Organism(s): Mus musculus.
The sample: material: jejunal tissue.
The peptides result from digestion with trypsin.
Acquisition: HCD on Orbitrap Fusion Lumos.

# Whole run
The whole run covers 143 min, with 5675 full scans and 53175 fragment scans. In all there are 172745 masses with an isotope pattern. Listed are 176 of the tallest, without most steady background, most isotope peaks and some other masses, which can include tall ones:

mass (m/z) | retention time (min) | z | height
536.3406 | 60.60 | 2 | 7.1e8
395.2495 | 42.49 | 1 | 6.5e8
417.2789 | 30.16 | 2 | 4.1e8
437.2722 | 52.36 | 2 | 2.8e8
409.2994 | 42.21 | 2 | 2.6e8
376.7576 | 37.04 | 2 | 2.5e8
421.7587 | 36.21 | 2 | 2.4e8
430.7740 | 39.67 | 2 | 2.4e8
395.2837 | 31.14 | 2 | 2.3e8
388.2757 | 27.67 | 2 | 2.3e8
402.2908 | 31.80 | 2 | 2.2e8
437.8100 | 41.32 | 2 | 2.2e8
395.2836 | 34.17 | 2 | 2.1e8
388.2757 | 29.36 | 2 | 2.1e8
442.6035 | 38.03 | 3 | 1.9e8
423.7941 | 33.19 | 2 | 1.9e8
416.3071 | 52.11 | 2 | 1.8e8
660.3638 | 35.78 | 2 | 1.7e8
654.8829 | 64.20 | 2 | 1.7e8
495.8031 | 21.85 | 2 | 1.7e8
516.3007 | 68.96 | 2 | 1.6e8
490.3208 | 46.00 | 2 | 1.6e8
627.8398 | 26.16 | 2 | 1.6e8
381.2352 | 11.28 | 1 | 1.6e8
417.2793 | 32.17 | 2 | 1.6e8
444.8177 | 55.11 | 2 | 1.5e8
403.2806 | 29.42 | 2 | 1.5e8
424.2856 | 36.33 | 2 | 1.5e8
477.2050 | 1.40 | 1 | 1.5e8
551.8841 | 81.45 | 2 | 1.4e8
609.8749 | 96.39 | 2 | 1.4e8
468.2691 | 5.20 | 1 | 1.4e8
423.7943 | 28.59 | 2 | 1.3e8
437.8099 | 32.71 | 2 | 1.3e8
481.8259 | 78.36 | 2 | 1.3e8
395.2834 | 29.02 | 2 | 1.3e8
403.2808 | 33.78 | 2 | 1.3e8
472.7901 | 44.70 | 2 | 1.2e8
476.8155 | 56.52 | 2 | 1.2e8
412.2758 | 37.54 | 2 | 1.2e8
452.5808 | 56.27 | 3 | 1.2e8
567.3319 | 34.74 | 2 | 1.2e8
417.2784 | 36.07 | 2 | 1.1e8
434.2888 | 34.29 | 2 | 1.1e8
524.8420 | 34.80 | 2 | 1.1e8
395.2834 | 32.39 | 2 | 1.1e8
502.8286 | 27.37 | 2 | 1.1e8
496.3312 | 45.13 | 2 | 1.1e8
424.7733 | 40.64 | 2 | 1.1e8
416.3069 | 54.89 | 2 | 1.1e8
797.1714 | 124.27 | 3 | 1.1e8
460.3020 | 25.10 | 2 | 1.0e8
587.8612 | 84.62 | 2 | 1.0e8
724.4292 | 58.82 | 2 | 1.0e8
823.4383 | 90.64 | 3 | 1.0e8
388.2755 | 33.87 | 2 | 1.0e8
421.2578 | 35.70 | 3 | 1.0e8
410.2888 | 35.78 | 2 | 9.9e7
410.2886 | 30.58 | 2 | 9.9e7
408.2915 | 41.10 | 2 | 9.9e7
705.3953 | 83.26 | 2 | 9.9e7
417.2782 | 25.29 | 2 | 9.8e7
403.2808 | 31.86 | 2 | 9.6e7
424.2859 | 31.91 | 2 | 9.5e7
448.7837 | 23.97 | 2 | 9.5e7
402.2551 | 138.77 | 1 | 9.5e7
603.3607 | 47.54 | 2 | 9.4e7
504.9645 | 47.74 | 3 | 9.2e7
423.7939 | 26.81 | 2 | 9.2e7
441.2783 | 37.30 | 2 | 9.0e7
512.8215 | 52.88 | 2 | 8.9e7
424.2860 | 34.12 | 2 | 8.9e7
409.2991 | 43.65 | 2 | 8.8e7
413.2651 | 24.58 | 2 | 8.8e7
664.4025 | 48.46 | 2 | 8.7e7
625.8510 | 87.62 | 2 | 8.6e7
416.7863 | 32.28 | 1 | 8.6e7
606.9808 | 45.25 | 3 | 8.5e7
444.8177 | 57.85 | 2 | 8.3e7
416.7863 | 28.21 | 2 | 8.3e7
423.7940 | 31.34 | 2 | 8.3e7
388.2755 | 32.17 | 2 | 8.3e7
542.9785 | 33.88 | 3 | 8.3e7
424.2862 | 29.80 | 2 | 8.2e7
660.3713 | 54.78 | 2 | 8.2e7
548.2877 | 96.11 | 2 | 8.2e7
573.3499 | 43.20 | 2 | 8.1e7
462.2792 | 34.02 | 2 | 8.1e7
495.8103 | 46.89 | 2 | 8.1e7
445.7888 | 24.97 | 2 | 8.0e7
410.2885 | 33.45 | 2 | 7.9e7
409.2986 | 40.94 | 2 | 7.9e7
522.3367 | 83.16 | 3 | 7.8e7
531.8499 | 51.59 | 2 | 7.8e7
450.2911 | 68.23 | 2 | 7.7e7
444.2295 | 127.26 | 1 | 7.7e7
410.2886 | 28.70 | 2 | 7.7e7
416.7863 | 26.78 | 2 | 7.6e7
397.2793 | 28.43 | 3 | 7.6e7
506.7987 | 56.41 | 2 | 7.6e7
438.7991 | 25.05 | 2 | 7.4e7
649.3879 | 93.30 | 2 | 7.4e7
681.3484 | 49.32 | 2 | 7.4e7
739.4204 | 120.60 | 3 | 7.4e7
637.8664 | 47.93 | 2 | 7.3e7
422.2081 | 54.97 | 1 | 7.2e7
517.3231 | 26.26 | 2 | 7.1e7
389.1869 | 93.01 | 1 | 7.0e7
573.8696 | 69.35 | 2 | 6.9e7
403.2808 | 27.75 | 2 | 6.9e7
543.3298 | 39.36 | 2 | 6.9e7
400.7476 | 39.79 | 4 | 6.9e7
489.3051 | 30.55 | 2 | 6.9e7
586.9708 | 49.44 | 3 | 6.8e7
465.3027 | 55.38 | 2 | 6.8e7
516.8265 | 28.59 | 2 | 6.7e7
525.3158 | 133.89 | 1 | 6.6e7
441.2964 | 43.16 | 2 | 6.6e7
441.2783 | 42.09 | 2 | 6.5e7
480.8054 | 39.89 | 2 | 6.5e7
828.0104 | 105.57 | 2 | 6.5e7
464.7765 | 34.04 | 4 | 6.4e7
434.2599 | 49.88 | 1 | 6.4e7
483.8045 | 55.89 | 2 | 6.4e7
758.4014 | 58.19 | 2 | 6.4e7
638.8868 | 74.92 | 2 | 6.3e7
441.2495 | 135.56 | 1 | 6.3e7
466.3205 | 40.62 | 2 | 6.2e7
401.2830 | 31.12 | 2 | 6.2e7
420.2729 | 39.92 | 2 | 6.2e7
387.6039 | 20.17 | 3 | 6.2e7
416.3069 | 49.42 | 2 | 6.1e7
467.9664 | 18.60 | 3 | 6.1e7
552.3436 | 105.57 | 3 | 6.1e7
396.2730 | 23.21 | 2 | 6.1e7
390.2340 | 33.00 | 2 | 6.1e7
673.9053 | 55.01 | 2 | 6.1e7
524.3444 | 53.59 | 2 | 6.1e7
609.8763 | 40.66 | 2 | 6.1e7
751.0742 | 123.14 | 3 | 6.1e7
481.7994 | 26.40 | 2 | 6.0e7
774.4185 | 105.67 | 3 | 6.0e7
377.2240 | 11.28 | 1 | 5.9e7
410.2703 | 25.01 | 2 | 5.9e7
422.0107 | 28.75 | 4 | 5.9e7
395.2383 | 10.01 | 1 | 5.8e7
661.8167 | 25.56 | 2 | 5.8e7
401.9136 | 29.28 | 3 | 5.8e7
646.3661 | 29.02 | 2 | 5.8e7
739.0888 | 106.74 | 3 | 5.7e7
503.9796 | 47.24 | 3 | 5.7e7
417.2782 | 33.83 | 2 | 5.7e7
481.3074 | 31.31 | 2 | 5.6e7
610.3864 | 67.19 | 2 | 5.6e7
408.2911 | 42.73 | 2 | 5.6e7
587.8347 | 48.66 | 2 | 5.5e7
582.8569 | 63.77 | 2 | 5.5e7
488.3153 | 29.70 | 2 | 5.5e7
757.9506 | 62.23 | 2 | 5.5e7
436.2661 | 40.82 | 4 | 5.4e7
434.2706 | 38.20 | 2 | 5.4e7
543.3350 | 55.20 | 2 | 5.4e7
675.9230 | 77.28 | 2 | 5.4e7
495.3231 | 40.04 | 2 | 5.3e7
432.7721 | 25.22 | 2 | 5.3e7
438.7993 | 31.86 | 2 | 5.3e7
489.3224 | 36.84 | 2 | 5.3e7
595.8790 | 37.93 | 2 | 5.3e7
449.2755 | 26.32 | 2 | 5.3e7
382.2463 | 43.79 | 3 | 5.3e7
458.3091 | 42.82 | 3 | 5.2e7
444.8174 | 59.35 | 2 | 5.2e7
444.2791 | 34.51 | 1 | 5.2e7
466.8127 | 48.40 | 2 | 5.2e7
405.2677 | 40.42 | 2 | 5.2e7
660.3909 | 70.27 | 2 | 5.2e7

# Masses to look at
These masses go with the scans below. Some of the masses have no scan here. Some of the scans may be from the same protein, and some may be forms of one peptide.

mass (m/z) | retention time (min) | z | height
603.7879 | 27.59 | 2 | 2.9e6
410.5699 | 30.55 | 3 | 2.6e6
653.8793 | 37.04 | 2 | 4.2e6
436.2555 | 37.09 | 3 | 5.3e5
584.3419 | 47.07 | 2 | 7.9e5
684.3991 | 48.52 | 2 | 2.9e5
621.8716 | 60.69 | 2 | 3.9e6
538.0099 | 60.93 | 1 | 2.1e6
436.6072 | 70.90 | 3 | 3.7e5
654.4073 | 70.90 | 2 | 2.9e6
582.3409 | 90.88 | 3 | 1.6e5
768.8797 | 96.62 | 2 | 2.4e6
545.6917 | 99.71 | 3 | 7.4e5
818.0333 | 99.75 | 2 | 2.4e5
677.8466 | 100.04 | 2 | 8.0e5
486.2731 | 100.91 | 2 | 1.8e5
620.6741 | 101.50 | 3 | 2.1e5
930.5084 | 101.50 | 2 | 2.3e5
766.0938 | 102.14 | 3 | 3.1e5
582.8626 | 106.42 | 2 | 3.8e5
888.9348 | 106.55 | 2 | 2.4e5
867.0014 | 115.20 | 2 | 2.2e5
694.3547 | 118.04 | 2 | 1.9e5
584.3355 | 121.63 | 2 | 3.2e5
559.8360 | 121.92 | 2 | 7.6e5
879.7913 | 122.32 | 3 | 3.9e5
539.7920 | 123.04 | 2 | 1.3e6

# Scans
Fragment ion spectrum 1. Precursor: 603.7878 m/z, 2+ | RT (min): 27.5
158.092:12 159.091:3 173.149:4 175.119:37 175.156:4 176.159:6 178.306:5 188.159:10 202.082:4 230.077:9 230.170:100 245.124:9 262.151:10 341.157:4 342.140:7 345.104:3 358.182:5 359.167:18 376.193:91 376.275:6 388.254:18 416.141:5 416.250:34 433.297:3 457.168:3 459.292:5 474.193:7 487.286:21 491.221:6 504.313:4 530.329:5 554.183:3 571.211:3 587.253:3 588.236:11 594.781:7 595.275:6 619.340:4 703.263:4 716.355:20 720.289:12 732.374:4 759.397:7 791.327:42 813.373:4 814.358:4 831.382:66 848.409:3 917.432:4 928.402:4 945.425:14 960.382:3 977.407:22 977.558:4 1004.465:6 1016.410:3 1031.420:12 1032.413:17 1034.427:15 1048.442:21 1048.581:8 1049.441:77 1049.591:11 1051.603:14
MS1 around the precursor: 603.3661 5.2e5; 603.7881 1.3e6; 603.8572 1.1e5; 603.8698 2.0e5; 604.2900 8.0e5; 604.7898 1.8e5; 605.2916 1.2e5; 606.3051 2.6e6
Shortlist:
  (tmt)-WADNDNSR, near certain, 99%
Source protein: Glutamyl aminopeptidase (Enpep, P16406)
Assigned peaks: intact tag (230.17) | y3 (376.19) | b5 (831.38) | y7 (791.33) | y1 (175.12) | b1 (416.25) | b2 (487.29) | b4 (716.36) | y3-NH3 (359.17) | a1 (388.25) | b6 (945.43) | y1-NH3 (158.09) | y6 (720.29) | y5-NH3 (588.24) | y2 (262.15) | y2-NH3 (245.12) | int(DN) (230.08) | precursor-H2O(2+) (594.78) | y4-NH3 (474.19) | y4 (491.22) | precursor-NH3(2+) (595.28) | y3-H2O (358.18) | a2 (459.29) | int(ADND) (416.14) | int(NS) (202.08) | b5-H2O (813.37) | b5-NH3 (814.36) | a6 (917.43) | y6-NH3 (703.26) | b6-NH3 (928.40) | y5-H2O (587.25) | immonium W (159.09) | int(DND) (345.10)

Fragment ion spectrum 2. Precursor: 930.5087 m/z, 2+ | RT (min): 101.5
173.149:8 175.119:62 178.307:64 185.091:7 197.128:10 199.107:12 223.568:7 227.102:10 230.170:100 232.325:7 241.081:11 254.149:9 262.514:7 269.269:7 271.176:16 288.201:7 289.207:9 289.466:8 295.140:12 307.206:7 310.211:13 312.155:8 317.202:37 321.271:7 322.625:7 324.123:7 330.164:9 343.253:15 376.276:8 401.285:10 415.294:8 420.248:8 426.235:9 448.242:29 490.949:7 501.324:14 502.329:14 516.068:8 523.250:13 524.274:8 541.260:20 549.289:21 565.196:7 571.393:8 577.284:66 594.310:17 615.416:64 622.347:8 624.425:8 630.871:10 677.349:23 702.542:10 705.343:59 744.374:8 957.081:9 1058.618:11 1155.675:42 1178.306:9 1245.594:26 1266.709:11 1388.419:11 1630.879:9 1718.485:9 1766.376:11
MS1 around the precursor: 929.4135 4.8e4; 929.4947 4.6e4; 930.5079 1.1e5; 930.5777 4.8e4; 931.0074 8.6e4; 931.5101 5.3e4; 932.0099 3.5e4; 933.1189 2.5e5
Shortlist:
  (tmt)-SMEQPGGTLDLTLIR, near certain, 99%
Source protein: Transcription intermediary factor 1-beta (Trim28, Q62318)
Assigned peaks: intact tag (230.17) | b3 (577.28) | y5 (615.42) | y1 (175.12) | b4 (705.34) | y11 (1155.68) | b1 (317.20) | b2 (448.24) | b10 (1245.59) | a4 (677.35) | a3 (549.29) | int(PGGTLD) (541.26) | y2-NH3 (271.18) | y4 (502.33) | y12-NH3 (1266.71) | y10 (1058.62) | y3 (401.29) | a1 (289.21) | int(PGGTL) (426.24) | int(TLD) (330.16) | int(TLD-H2O) (312.16) | a2 (420.25) | y2 (288.20)

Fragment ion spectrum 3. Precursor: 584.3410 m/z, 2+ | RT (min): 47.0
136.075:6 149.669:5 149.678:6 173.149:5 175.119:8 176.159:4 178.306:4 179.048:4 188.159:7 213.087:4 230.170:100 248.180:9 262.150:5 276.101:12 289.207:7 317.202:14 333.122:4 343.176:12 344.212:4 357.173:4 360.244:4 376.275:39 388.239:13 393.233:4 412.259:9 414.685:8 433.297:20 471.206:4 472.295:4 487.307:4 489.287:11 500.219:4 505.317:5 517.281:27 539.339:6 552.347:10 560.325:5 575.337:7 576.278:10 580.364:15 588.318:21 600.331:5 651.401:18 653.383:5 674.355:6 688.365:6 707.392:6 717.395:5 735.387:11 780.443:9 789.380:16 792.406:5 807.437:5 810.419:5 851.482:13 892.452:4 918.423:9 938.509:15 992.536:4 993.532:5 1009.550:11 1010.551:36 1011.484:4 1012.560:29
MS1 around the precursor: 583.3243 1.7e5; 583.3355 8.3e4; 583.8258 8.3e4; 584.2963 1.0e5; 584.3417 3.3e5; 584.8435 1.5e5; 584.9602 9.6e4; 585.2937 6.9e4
Shortlist:
  (tmt)-SAEAFGK(tmt), near certain, 99%
Source protein: Transcription intermediary factor 1-beta (Trim28, Q62318)
Assigned peaks: intact tag (230.17) | y1 (376.28) | b3 (517.28) | b4 (588.32) | y2 (433.30) | y4 (651.40) | y3 (580.36) | b1 (317.20) | b2 (388.24) | y6 (851.48) | b5 (735.39) | a3 (489.29) | y5 (780.44) | precursor-H2O(2+) (575.34) | a1 (289.21) | a5 (707.39) | b6 (792.41) | a4 (560.33) | a2 (360.24)

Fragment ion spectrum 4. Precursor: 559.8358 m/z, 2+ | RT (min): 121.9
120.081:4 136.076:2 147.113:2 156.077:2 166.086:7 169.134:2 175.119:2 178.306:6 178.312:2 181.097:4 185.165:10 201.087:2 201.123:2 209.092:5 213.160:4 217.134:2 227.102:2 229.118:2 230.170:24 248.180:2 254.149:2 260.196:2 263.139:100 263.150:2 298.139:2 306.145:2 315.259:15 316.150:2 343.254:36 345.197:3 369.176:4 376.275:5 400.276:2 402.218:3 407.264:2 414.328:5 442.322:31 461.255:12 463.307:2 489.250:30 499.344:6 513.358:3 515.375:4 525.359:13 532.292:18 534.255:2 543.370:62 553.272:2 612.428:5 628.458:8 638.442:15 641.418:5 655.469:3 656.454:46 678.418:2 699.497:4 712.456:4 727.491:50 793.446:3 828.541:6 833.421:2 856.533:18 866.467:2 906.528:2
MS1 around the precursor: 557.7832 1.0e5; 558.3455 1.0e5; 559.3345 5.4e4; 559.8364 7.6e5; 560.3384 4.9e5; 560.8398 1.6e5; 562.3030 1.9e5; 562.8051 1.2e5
Shortlist:
  (tmt)-IVTIAEPF, near certain, 99%
Source protein: Glutamyl aminopeptidase (Enpep, P16406)
Assigned peaks: y2 (263.14) | b3 (543.37) | b5 (727.49) | b4 (656.45) | b1 (343.25) | b2 (442.32) | intact tag (230.17) | b6 (856.53) | b4-H2O (638.44) | a1 (315.26) | b3-H2O (525.36) | a4 (628.46) | y1 (166.09) | a6 (828.54) | a2 (414.33) | int(EP-H2O) (209.09) | immonium F (120.08) | a5 (699.50) | a3 (515.38) | int(AE) (201.09) | int(AEP) (298.14) | int(VT) (201.12) | int(EP) (227.10)

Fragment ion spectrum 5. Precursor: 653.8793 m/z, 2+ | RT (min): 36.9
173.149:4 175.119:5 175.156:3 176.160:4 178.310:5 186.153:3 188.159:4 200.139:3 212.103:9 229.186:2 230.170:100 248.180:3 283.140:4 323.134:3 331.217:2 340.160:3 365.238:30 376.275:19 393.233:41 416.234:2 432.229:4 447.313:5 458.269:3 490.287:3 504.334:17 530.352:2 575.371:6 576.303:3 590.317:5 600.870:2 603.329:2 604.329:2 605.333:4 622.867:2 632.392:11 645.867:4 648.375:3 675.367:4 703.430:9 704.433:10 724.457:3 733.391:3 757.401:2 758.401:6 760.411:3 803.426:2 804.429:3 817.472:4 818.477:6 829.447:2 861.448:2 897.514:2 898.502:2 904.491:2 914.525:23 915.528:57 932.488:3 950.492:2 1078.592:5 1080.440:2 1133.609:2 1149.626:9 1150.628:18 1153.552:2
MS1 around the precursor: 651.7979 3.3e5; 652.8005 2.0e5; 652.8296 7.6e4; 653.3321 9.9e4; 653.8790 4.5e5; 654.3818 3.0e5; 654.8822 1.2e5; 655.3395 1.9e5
Shortlist:
  (tmt)-YPNAGAGAK(tmt), near certain, 99%
Source protein: Glutamyl aminopeptidase (Enpep, P16406)
Assigned peaks: intact tag (230.17) | b1 (393.23) | a1 (365.24) | y8 (914.53) | y1 (376.28) | y3 (504.33) | y5 (632.39) | y6 (703.43) | y4 (575.37) | y2 (447.31) | b4 (675.37) | int(PNA) (283.14) | y7 (817.47) | int(PNAG) (340.16) | b2 (490.29) | b3 (604.33) | b6 (803.43)

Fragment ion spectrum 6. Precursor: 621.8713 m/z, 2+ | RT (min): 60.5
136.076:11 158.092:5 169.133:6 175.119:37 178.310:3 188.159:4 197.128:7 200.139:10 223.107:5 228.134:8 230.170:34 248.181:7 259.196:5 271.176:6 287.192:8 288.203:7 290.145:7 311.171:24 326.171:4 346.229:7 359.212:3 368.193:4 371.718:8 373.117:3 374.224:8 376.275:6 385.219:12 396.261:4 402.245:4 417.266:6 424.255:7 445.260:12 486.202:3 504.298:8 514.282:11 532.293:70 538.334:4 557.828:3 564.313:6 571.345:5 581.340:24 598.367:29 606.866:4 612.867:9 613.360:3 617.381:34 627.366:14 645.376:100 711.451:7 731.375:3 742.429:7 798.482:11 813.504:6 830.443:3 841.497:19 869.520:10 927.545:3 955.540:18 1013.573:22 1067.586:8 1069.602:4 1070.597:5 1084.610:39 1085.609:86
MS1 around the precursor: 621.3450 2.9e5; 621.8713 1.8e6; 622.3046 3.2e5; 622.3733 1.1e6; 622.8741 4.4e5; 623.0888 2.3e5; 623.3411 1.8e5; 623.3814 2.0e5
Shortlist:
  (tmt)-GSASIPVNLR, near certain, 99%
Source protein: Glutamyl aminopeptidase (Enpep, P16406)
Assigned peaks: b5 (645.38) | b4 (532.29) | y1 (175.12) | a5 (617.38) | intact tag (230.17) | y5 (598.37) | int(PVN) (311.17) | y5-NH3 (581.34) | b7 (841.50) | b8 (955.54) | b5-H2O (627.37) | y3-NH3 (385.22) | b3 (445.26) | y7 (798.48) | b4-H2O (514.28) | y8 (869.52) | int(NL-CO) (200.14) | precursor-H2O(2+) (612.87) | b2 (374.22) | int(NL) (228.13) | b1 (287.19) | a4 (504.30) | int(IPVN) (424.26) | b6 (742.43) | y2 (288.20) | y6 (711.45) | int(PV) (197.13) | a2 (346.23) | int(PV-CO) (169.13) | a3 (417.27) | y2-NH3 (271.18) | a7 (813.50) | y1-NH3 (158.09) | a1 (259.20) | y3 (402.25) | a8 (927.55) | precursor-NH3(2+) (613.36)

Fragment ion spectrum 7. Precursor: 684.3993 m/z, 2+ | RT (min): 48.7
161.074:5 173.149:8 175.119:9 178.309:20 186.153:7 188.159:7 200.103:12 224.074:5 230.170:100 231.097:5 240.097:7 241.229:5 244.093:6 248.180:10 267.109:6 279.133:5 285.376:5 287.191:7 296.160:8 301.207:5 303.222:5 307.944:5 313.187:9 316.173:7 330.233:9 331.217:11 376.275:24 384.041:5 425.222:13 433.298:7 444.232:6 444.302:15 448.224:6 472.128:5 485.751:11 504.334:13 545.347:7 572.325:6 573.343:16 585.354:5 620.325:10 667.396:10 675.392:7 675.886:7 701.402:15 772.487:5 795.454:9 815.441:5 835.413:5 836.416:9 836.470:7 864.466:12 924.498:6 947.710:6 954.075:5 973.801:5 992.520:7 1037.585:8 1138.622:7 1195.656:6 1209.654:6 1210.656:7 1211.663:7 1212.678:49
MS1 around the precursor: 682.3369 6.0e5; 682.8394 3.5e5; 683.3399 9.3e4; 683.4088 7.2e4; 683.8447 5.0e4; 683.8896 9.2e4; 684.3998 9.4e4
Shortlist:
  (tmt)-TLEQYQK(tmt), near certain, 99%
Source protein: Glutamyl aminopeptidase (Enpep, P16406)
Assigned peaks: intact tag (230.17) | y1 (376.28) | b3 (573.34) | b4 (701.40) | b2 (444.30) | y2 (504.33) | b5 (864.47) | b1 (331.22) | y3 (667.40) | y4 (795.45) | y6 (1037.59) | precursor-NH3(2+) (675.89) | a3 (545.35) | b6 (992.52) | precursor-H2O(2+) (675.39) | a5 (836.47) | y5 (924.50) | a1 (303.22)

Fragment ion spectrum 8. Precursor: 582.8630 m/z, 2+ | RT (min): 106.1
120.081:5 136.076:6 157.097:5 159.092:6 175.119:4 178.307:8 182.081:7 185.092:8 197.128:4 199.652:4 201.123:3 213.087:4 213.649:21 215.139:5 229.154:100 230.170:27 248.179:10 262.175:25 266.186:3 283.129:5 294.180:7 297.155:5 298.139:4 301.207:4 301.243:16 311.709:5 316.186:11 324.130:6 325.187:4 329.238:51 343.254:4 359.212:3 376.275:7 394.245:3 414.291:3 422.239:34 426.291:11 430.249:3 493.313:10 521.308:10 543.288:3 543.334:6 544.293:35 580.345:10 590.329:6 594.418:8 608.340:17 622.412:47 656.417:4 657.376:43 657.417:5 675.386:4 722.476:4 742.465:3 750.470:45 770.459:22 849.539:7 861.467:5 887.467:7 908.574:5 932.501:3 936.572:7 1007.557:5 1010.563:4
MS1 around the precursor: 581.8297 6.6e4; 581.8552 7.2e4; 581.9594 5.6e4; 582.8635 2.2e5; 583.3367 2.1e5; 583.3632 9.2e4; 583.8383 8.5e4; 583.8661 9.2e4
Shortlist:
  (tmt)-VPPVQVSPL, near certain, 99%
Source protein: ATP synthase F(0) complex subunit e, mitochondrial (Atp5me, Q06185)
Assigned peaks: y2 (229.15) | b1 (329.24) | b4 (622.41) | b5 (750.47) | int(PPVQ) (422.24) | intact tag (230.17) | int(PPVQVS) (608.34) | a1 (301.24) | y3 (316.19) | b2 (426.29) | int(PPVQV) (521.31) | a4 (594.42) | b6 (849.54) | b7 (936.57) | int(PPV) (294.18) | a7 (908.57) | a5 (722.48) | int(PVQ) (325.19)

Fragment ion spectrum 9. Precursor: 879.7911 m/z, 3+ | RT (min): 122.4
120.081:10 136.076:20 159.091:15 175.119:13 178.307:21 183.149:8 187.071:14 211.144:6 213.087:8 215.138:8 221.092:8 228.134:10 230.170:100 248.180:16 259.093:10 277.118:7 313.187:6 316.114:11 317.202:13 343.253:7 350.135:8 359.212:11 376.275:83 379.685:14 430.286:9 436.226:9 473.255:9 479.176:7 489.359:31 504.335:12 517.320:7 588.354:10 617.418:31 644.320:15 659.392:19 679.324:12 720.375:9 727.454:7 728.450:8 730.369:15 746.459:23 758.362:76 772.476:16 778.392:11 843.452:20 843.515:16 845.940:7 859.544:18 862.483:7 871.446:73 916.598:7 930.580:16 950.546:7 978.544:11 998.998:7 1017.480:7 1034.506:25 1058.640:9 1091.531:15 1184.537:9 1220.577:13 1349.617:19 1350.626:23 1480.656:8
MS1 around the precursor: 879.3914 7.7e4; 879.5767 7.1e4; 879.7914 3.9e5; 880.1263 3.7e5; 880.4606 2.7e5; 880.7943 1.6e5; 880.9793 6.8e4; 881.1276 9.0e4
Shortlist:
  (tmt)-EGGGNNLYGEEMVQALEQLK(tmt), near certain, 99%
Source protein: Glutathione synthetase (Gss, P51855)
Assigned peaks: intact tag (230.17) | y1 (376.28) | b6 (758.36) | b7 (871.45) | y2 (489.36) | y3 (617.42) | b8 (1034.51) | y4 (746.46) | b11 iso1 (1350.63) | a7 (843.45) | immonium Y (136.08) | b11 (1349.62) | y5 (859.54) | y6 (930.58) | b9 (1091.53) | b5 (644.32) | a6 (730.37) | int(GE) (187.07) | b10 (1220.58) | int(GEE) (316.11) | b1 (359.21) | int(EE) (259.09) | int(NL) (228.13) | b3 (473.26) | y7 (1058.64) | b12 (1480.66) | y4-H2O (728.45) | int(YG) (221.09) | int(YGE) (350.14) | int(YGEE) (479.18) | b8-NH3 (1017.48) | int(QAL) (313.19)

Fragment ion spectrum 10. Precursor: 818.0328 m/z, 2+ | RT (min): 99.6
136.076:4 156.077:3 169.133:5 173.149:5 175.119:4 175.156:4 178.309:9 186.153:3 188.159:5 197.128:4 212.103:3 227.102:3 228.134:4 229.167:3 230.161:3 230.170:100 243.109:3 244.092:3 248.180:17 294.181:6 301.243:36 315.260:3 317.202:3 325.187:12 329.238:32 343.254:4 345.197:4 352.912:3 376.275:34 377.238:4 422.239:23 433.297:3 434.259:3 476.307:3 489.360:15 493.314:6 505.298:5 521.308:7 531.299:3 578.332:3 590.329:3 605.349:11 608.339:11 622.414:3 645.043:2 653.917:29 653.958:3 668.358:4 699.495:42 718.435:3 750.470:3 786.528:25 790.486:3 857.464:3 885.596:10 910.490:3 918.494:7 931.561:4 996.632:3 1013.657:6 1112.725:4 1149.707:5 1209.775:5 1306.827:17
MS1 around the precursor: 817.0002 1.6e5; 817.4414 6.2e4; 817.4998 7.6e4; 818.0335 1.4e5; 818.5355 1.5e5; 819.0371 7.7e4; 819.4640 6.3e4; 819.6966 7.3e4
Compared with scan 8, the neutral mass is about 470.34 Da heavier. Shared peaks include that scan's b1, b4 and b5. Shifted by that mass: scan 8's y2 to 699.50 (y4 here), y3 to 786.53 (y5 here).
Shortlist:
  (tmt)-VPPVQVSPLIK(tmt), near certain, 99%
Source protein: ATP synthase F(0) complex subunit e, mitochondrial (Atp5me, Q06185)
Assigned peaks: intact tag (230.17) | y4 (699.50) | a1 (301.24) | y1 (376.28) | b1 (329.24) | y10(2+) (653.92) | y5 (786.53) | int(PPVQ) (422.24) | y10 (1306.83) | y2 (489.36) | int(PVQ) (325.19) | int(PPVQVS) (608.34) | y6 (885.60) | int(PPVQV) (521.31) | y7 (1013.66) | int(PPV) (294.18) | y9 (1209.78) | int(PV-CO) (169.13) | y8 (1112.73) | int(VQ) (228.13) | int(PV) (197.13) | b4 (622.41) | b5 (750.47) | y7-NH3 (996.63)

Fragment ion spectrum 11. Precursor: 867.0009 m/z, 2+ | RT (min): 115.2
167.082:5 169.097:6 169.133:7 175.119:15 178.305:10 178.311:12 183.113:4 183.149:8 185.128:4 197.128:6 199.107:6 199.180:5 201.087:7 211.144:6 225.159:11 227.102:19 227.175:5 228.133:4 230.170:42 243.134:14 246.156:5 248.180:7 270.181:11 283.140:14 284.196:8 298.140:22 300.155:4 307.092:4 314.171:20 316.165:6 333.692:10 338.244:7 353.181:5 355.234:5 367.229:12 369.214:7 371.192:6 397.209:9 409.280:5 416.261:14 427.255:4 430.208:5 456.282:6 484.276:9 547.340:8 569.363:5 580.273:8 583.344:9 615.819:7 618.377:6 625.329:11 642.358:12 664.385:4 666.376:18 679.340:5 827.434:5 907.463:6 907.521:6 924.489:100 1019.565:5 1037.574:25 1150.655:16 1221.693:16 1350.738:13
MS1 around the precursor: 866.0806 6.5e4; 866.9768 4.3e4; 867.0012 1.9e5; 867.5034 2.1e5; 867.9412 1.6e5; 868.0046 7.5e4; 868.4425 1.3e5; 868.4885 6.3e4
Shortlist:
  VGLLEALLPGQPEAVAR, near certain, 99%
Source protein: Glutathione synthetase (Gss, P51855)
Assigned peaks: y9 (924.49) | y10 (1037.57) | int(PEA) (298.14) | int(LEA) (314.17) | y12 (1221.69) | y11 (1150.66) | y1 (175.12) | int(PGQ) (283.14) | y4 (416.26) | y13 (1350.74) | y6 (642.36) | b3 (270.18) | y6-NH3 (625.33) | int(PEAV) (397.21) | b6 (583.34) | int(PGQPEA) (580.27) | int(GLL) (284.20) | int(EAVA) (371.19) | y9-NH3 (907.46) | y2 (246.16) | y10-H2O (1019.57) | y8 (827.43) | int(LLEA) (427.26) | int(EAV) (300.16)

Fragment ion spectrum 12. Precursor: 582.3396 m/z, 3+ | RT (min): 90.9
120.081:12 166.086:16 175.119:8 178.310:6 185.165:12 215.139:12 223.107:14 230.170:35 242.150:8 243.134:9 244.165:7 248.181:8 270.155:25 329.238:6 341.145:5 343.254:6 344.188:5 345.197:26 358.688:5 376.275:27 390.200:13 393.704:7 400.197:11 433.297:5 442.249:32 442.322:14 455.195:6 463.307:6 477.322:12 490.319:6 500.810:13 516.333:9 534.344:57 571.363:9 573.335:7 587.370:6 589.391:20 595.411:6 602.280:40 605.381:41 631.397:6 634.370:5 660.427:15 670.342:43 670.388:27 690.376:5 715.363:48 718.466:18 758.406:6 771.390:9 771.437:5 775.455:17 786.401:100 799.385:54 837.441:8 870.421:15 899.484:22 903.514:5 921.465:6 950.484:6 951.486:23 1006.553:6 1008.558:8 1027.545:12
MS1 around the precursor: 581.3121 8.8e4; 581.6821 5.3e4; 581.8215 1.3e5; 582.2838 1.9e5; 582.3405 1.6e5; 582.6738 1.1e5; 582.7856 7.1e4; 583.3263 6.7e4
Shortlist:
  (tmt)-C(cam)PDIAIQLAGTK(tmt), near certain, 99%
Source protein: Glutathione synthetase (Gss, P51855)
Assigned peaks: b5 (786.40) | y3 (534.34) | b4 (715.36) | y4 (605.38) | b3 (602.28) | intact tag (230.17) | y1 (376.28) | b6 (899.48) | y5 (718.47) | b1 (390.20) | b7 (1027.55) | y2 (477.32) | y3-H2O (516.33) | int(LAG) (242.15) | a5 (758.41) | y4-H2O (587.37)

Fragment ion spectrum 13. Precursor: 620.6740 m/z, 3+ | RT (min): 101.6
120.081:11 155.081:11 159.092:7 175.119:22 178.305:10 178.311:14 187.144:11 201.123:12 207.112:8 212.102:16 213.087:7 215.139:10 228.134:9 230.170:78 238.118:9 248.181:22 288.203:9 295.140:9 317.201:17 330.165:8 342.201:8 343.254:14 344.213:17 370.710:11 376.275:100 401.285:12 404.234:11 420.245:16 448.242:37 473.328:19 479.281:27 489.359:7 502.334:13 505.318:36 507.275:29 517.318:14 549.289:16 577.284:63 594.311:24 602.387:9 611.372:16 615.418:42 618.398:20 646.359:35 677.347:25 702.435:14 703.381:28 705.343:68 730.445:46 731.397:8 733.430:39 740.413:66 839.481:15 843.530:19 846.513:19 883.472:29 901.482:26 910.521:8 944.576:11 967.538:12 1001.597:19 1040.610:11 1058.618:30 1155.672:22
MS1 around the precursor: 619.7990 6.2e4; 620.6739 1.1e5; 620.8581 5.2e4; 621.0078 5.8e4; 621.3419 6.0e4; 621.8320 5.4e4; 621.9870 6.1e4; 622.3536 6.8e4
Same neutral mass as scan 2, at another charge and at about the same time. Shared peaks include scan 2's b4, y1, y2, y3, y4, y5, y10 and y11.
Shortlist:
  (tmt)-SMEQPGGTLDLTLIR, near certain, 99%
Source protein: Transcription intermediary factor 1-beta (Trim28, Q62318)
Assigned peaks: intact tag (230.17) | b4 (705.34) | b3 (577.28) | y6 (730.45) | y5 (615.42) | b2 (448.24) | y10 (1058.62) | a4 (677.35) | y1 (175.12) | y11 (1155.67) | y9 (1001.60) | y7 (843.53) | b1 (317.20) | int(PGG) (212.10) | a3 (549.29) | a2 (420.25) | y4 (502.33) | y3 (401.29) | y8 (944.58) | y10-H2O (1040.61) | y2 (288.20) | int(LDL) (342.20) | int(TLD) (330.17)

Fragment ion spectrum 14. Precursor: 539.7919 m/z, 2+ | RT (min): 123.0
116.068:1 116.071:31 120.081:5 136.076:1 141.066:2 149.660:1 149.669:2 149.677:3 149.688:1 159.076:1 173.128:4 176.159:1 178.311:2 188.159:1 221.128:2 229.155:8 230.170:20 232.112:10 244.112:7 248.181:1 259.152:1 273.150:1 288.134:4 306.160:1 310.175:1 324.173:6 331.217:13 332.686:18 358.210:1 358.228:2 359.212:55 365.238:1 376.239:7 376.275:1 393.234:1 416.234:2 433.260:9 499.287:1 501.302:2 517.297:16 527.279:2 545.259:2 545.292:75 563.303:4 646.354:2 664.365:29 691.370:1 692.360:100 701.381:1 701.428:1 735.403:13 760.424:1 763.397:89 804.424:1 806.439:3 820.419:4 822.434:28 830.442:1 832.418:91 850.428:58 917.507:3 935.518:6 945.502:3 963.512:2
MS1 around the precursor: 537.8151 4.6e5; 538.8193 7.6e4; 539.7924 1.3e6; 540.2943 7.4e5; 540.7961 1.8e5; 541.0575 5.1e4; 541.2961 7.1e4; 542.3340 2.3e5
Shortlist:
  (tmt)-EWFASLP, near certain, 99%
Source protein: Glutamyl aminopeptidase (Enpep, P16406)
Assigned peaks: b3 (692.36) | b5-H2O (832.42) | b4 (763.40) | b2 (545.29) | b5 (850.43) | b1 (359.21) | y1 (116.07) | a3 (664.37) | a5 (822.43) | intact tag (230.17) | a2 (517.30) | a4 (735.40) | a1 (331.22) | y2 (229.16) | a6 (935.52) | immonium F (120.08) | b6-H2O (945.50) | int(AS-H2O) (141.07) | b2-H2O (527.28) | b6 (963.51) | int(AS) (159.08)

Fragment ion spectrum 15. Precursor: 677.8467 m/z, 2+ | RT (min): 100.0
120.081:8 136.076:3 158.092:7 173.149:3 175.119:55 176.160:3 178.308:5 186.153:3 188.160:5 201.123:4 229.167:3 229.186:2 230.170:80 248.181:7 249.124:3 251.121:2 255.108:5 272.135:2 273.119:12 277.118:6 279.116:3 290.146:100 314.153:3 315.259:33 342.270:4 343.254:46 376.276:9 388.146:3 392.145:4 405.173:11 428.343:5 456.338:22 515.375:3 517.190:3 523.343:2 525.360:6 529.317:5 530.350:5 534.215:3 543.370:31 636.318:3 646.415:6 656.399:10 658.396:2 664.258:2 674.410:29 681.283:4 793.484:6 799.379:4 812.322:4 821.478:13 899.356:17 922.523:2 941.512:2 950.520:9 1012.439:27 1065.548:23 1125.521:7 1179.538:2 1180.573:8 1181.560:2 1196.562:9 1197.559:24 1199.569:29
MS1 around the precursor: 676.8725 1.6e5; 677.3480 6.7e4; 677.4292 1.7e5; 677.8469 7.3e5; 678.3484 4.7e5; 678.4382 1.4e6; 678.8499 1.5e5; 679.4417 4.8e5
Shortlist:
  (tmt)-IISMFEDDR, near certain, 99%
Source protein: Glutamyl aminopeptidase (Enpep, P16406)
Assigned peaks: y2 (290.15) | intact tag (230.17) | y1 (175.12) | b1 (343.25) | a1 (315.26) | b3 (543.37) | b4 (674.41) | y8 (1012.44) | b7 (1065.55) | b2 (456.34) | y7 (899.36) | b5 (821.48) | y2-NH3 (273.12) | y3 (405.17) | b4-H2O (656.40) | b6 (950.52) | immonium F (120.08) | b8 (1180.57) | y1-NH3 (158.09) | int(FE) (277.12) | a5 (793.48) | b3-H2O (525.36) | a4 (646.42) | a2 (428.34) | int(IS) (201.12) | int(FED) (392.15) | y5 (681.28) | y6 (812.32) | y4 (534.22) | y3-NH3 (388.15) | int(MF) (279.12) | a3 (515.38) | int(FE-CO) (249.12) | y4-NH3 (517.19) | y5-NH3 (664.26) | a6 (922.52) | y2-H2O (272.14) | int(MF-CO) (251.12)

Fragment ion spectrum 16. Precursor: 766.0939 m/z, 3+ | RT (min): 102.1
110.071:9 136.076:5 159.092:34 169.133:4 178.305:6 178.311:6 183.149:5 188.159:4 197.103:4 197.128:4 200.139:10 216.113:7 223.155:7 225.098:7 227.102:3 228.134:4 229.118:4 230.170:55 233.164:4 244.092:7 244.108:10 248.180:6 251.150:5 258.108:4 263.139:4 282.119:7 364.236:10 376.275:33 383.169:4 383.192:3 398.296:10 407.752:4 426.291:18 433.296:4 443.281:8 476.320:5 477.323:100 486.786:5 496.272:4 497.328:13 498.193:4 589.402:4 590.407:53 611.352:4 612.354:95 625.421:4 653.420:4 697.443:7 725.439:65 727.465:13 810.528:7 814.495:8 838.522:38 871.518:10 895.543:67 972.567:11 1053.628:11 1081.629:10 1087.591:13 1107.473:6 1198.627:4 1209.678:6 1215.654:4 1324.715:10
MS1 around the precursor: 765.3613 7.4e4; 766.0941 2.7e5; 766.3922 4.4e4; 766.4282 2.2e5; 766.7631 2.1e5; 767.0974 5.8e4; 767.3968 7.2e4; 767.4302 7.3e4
Shortlist:
  (tmt)-PVADLLGWQDTGSHITK(tmt), near certain, 99%
Source protein: Glutamyl aminopeptidase (Enpep, P16406)
Assigned peaks: y2 (477.32) | b4 (612.35) | b7 (895.54) | b5 (725.44) | intact tag (230.17) | y3 (590.41) | b6 (838.52) | immonium W (159.09) | y1 (376.28) | b2 (426.29) | y4 (727.47) | b3 (497.33) | y8 (1087.59) | a8 (1053.63) | y7 (972.57) | y6 (871.52) | b8 (1081.63) | a2 (398.30) | int(GW) (244.11) | y4(2+) (364.24) | b10 (1324.72) | immonium H (110.07) | y5 (814.50) | int(GW-CO) (216.11) | a5 (697.44) | int(QD) (244.09) | int(HI-CO) (223.16) | int(SH) (225.10) | a6 (810.53) | int(GSH) (282.12) | b9 (1209.68) | y7(2+) (486.79) | int(HI) (251.15) | int(SH-CO) (197.10) | y5(2+) (407.75) | y9-NH3 (1198.63) | int(DL) (229.12) | y9 (1215.65) | int(TGSH) (383.17)

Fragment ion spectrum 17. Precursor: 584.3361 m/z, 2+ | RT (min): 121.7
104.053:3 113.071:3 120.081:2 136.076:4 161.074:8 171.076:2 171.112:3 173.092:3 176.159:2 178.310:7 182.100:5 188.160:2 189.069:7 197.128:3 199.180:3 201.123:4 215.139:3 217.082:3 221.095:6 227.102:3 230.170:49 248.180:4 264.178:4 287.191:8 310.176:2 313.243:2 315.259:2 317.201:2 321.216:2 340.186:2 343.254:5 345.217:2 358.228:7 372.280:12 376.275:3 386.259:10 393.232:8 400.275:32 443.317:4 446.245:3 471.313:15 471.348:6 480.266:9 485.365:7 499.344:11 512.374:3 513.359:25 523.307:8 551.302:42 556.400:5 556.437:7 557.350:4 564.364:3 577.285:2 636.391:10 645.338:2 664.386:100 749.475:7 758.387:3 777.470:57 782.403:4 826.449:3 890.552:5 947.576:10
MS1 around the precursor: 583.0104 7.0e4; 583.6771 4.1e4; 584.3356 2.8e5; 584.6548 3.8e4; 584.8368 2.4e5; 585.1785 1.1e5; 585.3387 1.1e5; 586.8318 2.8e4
Shortlist:
  (tmt)-YSALIIGMA, near certain, 99%
Source protein: ATP synthase F(0) complex subunit e, mitochondrial (Atp5me, Q06185)
Assigned peaks: b4 (664.39) | b5 (777.47) | intact tag (230.17) | b3 (551.30) | a4 (636.39) | b7 (947.58) | b2 (480.27) | b1 (393.23) | int(GM-CO) (161.07) | a3 (523.31) | a5 (749.48) | int(GM) (189.07) | y2 (221.10) | b6 (890.55) | immonium Y (136.08) | immonium M (104.05) | int(IG) (171.11)

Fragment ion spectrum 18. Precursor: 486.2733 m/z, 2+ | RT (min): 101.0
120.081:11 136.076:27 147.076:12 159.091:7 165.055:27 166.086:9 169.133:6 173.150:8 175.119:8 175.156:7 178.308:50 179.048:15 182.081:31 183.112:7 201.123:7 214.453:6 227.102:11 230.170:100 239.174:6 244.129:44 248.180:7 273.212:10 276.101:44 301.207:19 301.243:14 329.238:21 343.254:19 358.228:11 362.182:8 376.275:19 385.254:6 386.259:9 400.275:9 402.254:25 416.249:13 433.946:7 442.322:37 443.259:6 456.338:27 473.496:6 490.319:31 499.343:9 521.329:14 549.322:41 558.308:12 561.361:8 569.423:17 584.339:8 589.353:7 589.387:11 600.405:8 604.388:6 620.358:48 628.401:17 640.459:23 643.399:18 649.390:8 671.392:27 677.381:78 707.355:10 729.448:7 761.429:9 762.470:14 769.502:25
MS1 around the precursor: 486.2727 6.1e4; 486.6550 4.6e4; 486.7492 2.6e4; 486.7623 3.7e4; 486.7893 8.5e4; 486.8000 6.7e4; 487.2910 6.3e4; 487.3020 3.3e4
Shortlist:
  (tmt)-ATFAGLY, near certain, 98%
Source protein: Glutathione synthetase (Gss, P51855)
Assigned peaks: intact tag (230.17) | b5 (677.38) | b4 (620.36) | b3 (549.32) | y1 (182.08) | immonium Y (136.08) | b2 (402.25) | b1 (301.21) | a3 (521.33) | immonium F (120.08) | a1 (273.21) | a5 (649.39)

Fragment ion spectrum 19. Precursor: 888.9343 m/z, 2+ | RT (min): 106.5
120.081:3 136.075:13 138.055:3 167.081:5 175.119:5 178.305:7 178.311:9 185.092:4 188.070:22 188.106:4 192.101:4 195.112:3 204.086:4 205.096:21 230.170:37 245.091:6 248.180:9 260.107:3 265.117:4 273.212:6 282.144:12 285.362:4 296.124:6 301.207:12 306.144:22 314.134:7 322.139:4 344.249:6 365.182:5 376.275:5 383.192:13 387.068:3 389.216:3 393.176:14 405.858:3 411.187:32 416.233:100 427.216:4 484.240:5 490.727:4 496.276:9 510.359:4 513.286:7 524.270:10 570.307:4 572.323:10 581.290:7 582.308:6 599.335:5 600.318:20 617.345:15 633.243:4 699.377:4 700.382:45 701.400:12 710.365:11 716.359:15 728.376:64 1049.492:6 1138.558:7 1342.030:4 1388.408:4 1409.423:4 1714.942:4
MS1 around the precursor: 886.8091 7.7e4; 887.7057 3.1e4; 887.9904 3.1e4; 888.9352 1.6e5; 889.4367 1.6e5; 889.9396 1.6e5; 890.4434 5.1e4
Shortlist:
  (tmt)-ADPSQPPSELGYTW, near certain, 99%
Source protein: Glutamyl aminopeptidase (Enpep, P16406)
Assigned peaks: b2 (416.23) | b5 (728.38) | a5 (700.38) | intact tag (230.17) | int(PPSE) (411.19) | y2 (306.14) | y1 (205.10) | b4 (600.32) | immonium Y (136.08) | int(PPS) (282.14) | b1 (301.21) | b5-H2O (710.37) | a4 (572.32) | int(PPSEL) (524.27) | b9 (1138.56) | int(PSE) (314.13) | b3 (513.29) | int(PPSELG) (581.29) | b4-H2O (582.31) | a1 (273.21) | y9 (1049.49) | int(PSE-H2O) (296.12) | int(PSELG) (484.24) | int(PS-H2O) (167.08) | int(GYT) (322.14) | int(PS) (185.09) | int(PSEL) (427.22) | int(YT) (265.12) | int(PP) (195.11)

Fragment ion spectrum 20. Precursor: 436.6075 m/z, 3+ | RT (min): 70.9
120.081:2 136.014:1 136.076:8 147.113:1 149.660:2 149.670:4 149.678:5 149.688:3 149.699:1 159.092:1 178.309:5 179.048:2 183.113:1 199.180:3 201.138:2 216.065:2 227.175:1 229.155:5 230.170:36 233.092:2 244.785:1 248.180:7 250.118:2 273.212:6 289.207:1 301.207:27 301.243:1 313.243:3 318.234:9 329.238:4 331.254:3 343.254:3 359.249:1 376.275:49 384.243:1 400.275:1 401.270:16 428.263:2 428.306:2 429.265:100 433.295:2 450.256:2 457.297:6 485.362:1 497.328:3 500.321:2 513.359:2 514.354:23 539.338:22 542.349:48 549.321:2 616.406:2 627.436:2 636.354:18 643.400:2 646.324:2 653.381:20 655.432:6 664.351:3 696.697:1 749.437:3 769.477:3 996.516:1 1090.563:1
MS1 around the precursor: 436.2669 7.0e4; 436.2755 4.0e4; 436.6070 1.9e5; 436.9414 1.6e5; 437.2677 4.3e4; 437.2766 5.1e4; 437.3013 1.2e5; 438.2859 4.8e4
Shortlist:
  (tmt)-AQLLNYK(tmt), near certain, 99%
Source protein: Glutamyl aminopeptidase (Enpep, P16406)
Assigned peaks: b2 (429.27) | y1 (376.28) | b3 (542.35) | intact tag (230.17) | b1 (301.21) | a3 (514.35) | y2 (539.34) | y3 (653.38) | y3-NH3 (636.35) | a2 (401.27) | immonium Y (136.08) | a1 (273.21) | b4 (655.43) | y4-NH3 (749.44) | int(LL-CO) (199.18) | b5 (769.48) | a4 (627.44) | int(LL) (227.18) | y1-NH3 (359.25)

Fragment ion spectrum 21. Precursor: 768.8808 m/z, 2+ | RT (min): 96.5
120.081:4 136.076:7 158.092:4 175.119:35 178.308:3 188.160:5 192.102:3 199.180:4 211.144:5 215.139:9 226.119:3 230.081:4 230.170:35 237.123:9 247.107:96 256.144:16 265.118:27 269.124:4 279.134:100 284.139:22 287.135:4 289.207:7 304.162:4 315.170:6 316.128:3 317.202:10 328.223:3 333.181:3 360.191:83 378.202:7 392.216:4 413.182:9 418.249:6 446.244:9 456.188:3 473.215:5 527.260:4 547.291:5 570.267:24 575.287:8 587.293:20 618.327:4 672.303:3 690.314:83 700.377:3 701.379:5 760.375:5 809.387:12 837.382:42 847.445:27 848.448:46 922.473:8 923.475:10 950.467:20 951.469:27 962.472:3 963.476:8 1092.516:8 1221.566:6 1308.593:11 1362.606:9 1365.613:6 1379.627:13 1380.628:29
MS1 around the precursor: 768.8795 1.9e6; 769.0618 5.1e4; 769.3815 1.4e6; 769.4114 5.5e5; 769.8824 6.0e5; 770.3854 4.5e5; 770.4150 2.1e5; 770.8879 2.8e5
Shortlist:
  (tmt)-SEEDFLPWER, near certain, 99%
Source protein: Glutamyl aminopeptidase (Enpep, P16406)
Assigned peaks: b4 (690.31) | b5 (837.38) | intact tag (230.17) | y1 (175.12) | y6 (847.45) | y4-NH3 (570.27) | b6 (950.47) | y4 (587.29) | a5 (809.39) | b1 (317.20) | b2 (446.24) | int(PWE) (413.18) | a6 (922.47) | b3 (575.29) | a1 (289.21) | a2 (418.25) | a3 (547.29) | y3-NH3 (473.22) | y2 (304.16) | y1-NH3 (158.09) | y2-NH3 (287.14) | immonium F (120.08) | y7 (962.47) | y5 (700.38) | b4-H2O (672.30)

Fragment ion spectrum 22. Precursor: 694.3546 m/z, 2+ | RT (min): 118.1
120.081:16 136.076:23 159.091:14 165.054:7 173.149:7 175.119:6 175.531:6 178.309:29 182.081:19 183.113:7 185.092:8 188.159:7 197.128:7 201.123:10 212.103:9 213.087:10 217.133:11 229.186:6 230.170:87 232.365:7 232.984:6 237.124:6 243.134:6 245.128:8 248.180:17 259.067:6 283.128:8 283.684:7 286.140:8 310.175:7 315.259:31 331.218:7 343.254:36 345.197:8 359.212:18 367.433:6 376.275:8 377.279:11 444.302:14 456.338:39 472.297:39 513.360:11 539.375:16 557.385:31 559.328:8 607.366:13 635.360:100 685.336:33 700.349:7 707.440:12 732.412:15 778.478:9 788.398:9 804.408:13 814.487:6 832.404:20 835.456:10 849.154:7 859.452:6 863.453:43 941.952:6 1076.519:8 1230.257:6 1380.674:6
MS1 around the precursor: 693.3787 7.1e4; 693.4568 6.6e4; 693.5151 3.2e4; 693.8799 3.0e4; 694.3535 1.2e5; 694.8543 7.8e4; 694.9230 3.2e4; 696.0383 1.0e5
Shortlist:
  (tmt)-ELYPMIETY, near certain, 99%
Source protein: Glutamyl aminopeptidase (Enpep, P16406)
Assigned peaks: b3 (635.36) | intact tag (230.17) | b5 (863.45) | b2 (472.30) | immonium Y (136.08) | y1 (182.08) | b1 (359.21) | b4 (732.41) | a2 (444.30) | a3 (607.37) | a5 (835.46) | y2 (283.13) | a1 (331.22)

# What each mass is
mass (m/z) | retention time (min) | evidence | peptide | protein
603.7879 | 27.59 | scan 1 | (tmt)-WADNDNSR | Enpep
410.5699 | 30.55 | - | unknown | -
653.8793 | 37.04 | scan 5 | (tmt)-YPNAGAGAK(tmt) | Enpep
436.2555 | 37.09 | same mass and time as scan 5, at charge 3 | (tmt)-YPNAGAGAK(tmt) | Enpep
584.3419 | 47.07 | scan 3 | (tmt)-SAEAFGK(tmt) | Trim28
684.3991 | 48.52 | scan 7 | (tmt)-TLEQYQK(tmt) | Enpep
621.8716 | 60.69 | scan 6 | (tmt)-GSASIPVNLR | Enpep
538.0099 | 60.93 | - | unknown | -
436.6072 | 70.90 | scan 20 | (tmt)-AQLLNYK(tmt) | Enpep
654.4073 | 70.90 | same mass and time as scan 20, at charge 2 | (tmt)-AQLLNYK(tmt) | Enpep
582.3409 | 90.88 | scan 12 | (tmt)-C(cam)PDIAIQLAGTK(tmt) | Gss
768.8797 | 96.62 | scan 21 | (tmt)-SEEDFLPWER | Enpep
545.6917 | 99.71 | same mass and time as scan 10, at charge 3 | (tmt)-VPPVQVSPLIK(tmt) | Atp5me
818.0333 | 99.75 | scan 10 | (tmt)-VPPVQVSPLIK(tmt) | Atp5me
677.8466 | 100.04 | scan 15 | (tmt)-IISMFEDDR | Enpep
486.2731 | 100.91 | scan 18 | (tmt)-ATFAGLY | Gss
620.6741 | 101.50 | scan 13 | (tmt)-SMEQPGGTLDLTLIR | Trim28
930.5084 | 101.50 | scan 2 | (tmt)-SMEQPGGTLDLTLIR | Trim28
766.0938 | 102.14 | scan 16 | (tmt)-PVADLLGWQDTGSHITK(tmt) | Enpep
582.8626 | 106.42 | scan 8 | (tmt)-VPPVQVSPL | Atp5me
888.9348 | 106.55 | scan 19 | (tmt)-ADPSQPPSELGYTW | Enpep
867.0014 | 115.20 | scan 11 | VGLLEALLPGQPEAVAR | Gss
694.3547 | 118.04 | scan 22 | (tmt)-ELYPMIETY | Enpep
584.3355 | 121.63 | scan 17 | (tmt)-YSALIIGMA | Atp5me
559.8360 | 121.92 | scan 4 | (tmt)-IVTIAEPF | Enpep
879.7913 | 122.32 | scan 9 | (tmt)-EGGGNNLYGEEMVQALEQLK(tmt) | Gss
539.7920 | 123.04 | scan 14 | (tmt)-EWFASLP | Enpep

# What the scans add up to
- Scans 1, 4, 5, 6, 7, 14, 15, 16, 19, 20, 21 and 22: 12 peptides of Glutamyl aminopeptidase (Enpep, P16406). These scans cover residues 558-571, 577-584, 659-665, 676-685, 693-710, 717-733, 765-774, 794-800, 883-890, 906-914 and 939-945 of its 945 residues.
- Scans 2, 3 and 13: 2 peptides of Transcription intermediary factor 1-beta (Trim28, Q62318). These scans cover residues 402-408 and 730-744 of its 834 residues.
- Scans 8, 10 and 17: 3 peptides of ATP synthase F(0) complex subunit e, mitochondrial (Atp5me, Q06185). These scans cover residues 2-12 and 16-24 of its 71 residues.
- Scans 9, 11, 12 and 18: 4 peptides of Glutathione synthetase (Gss, P51855). These scans cover residues 294-305, 314-330, 333-339 and 368-387 of its 474 residues.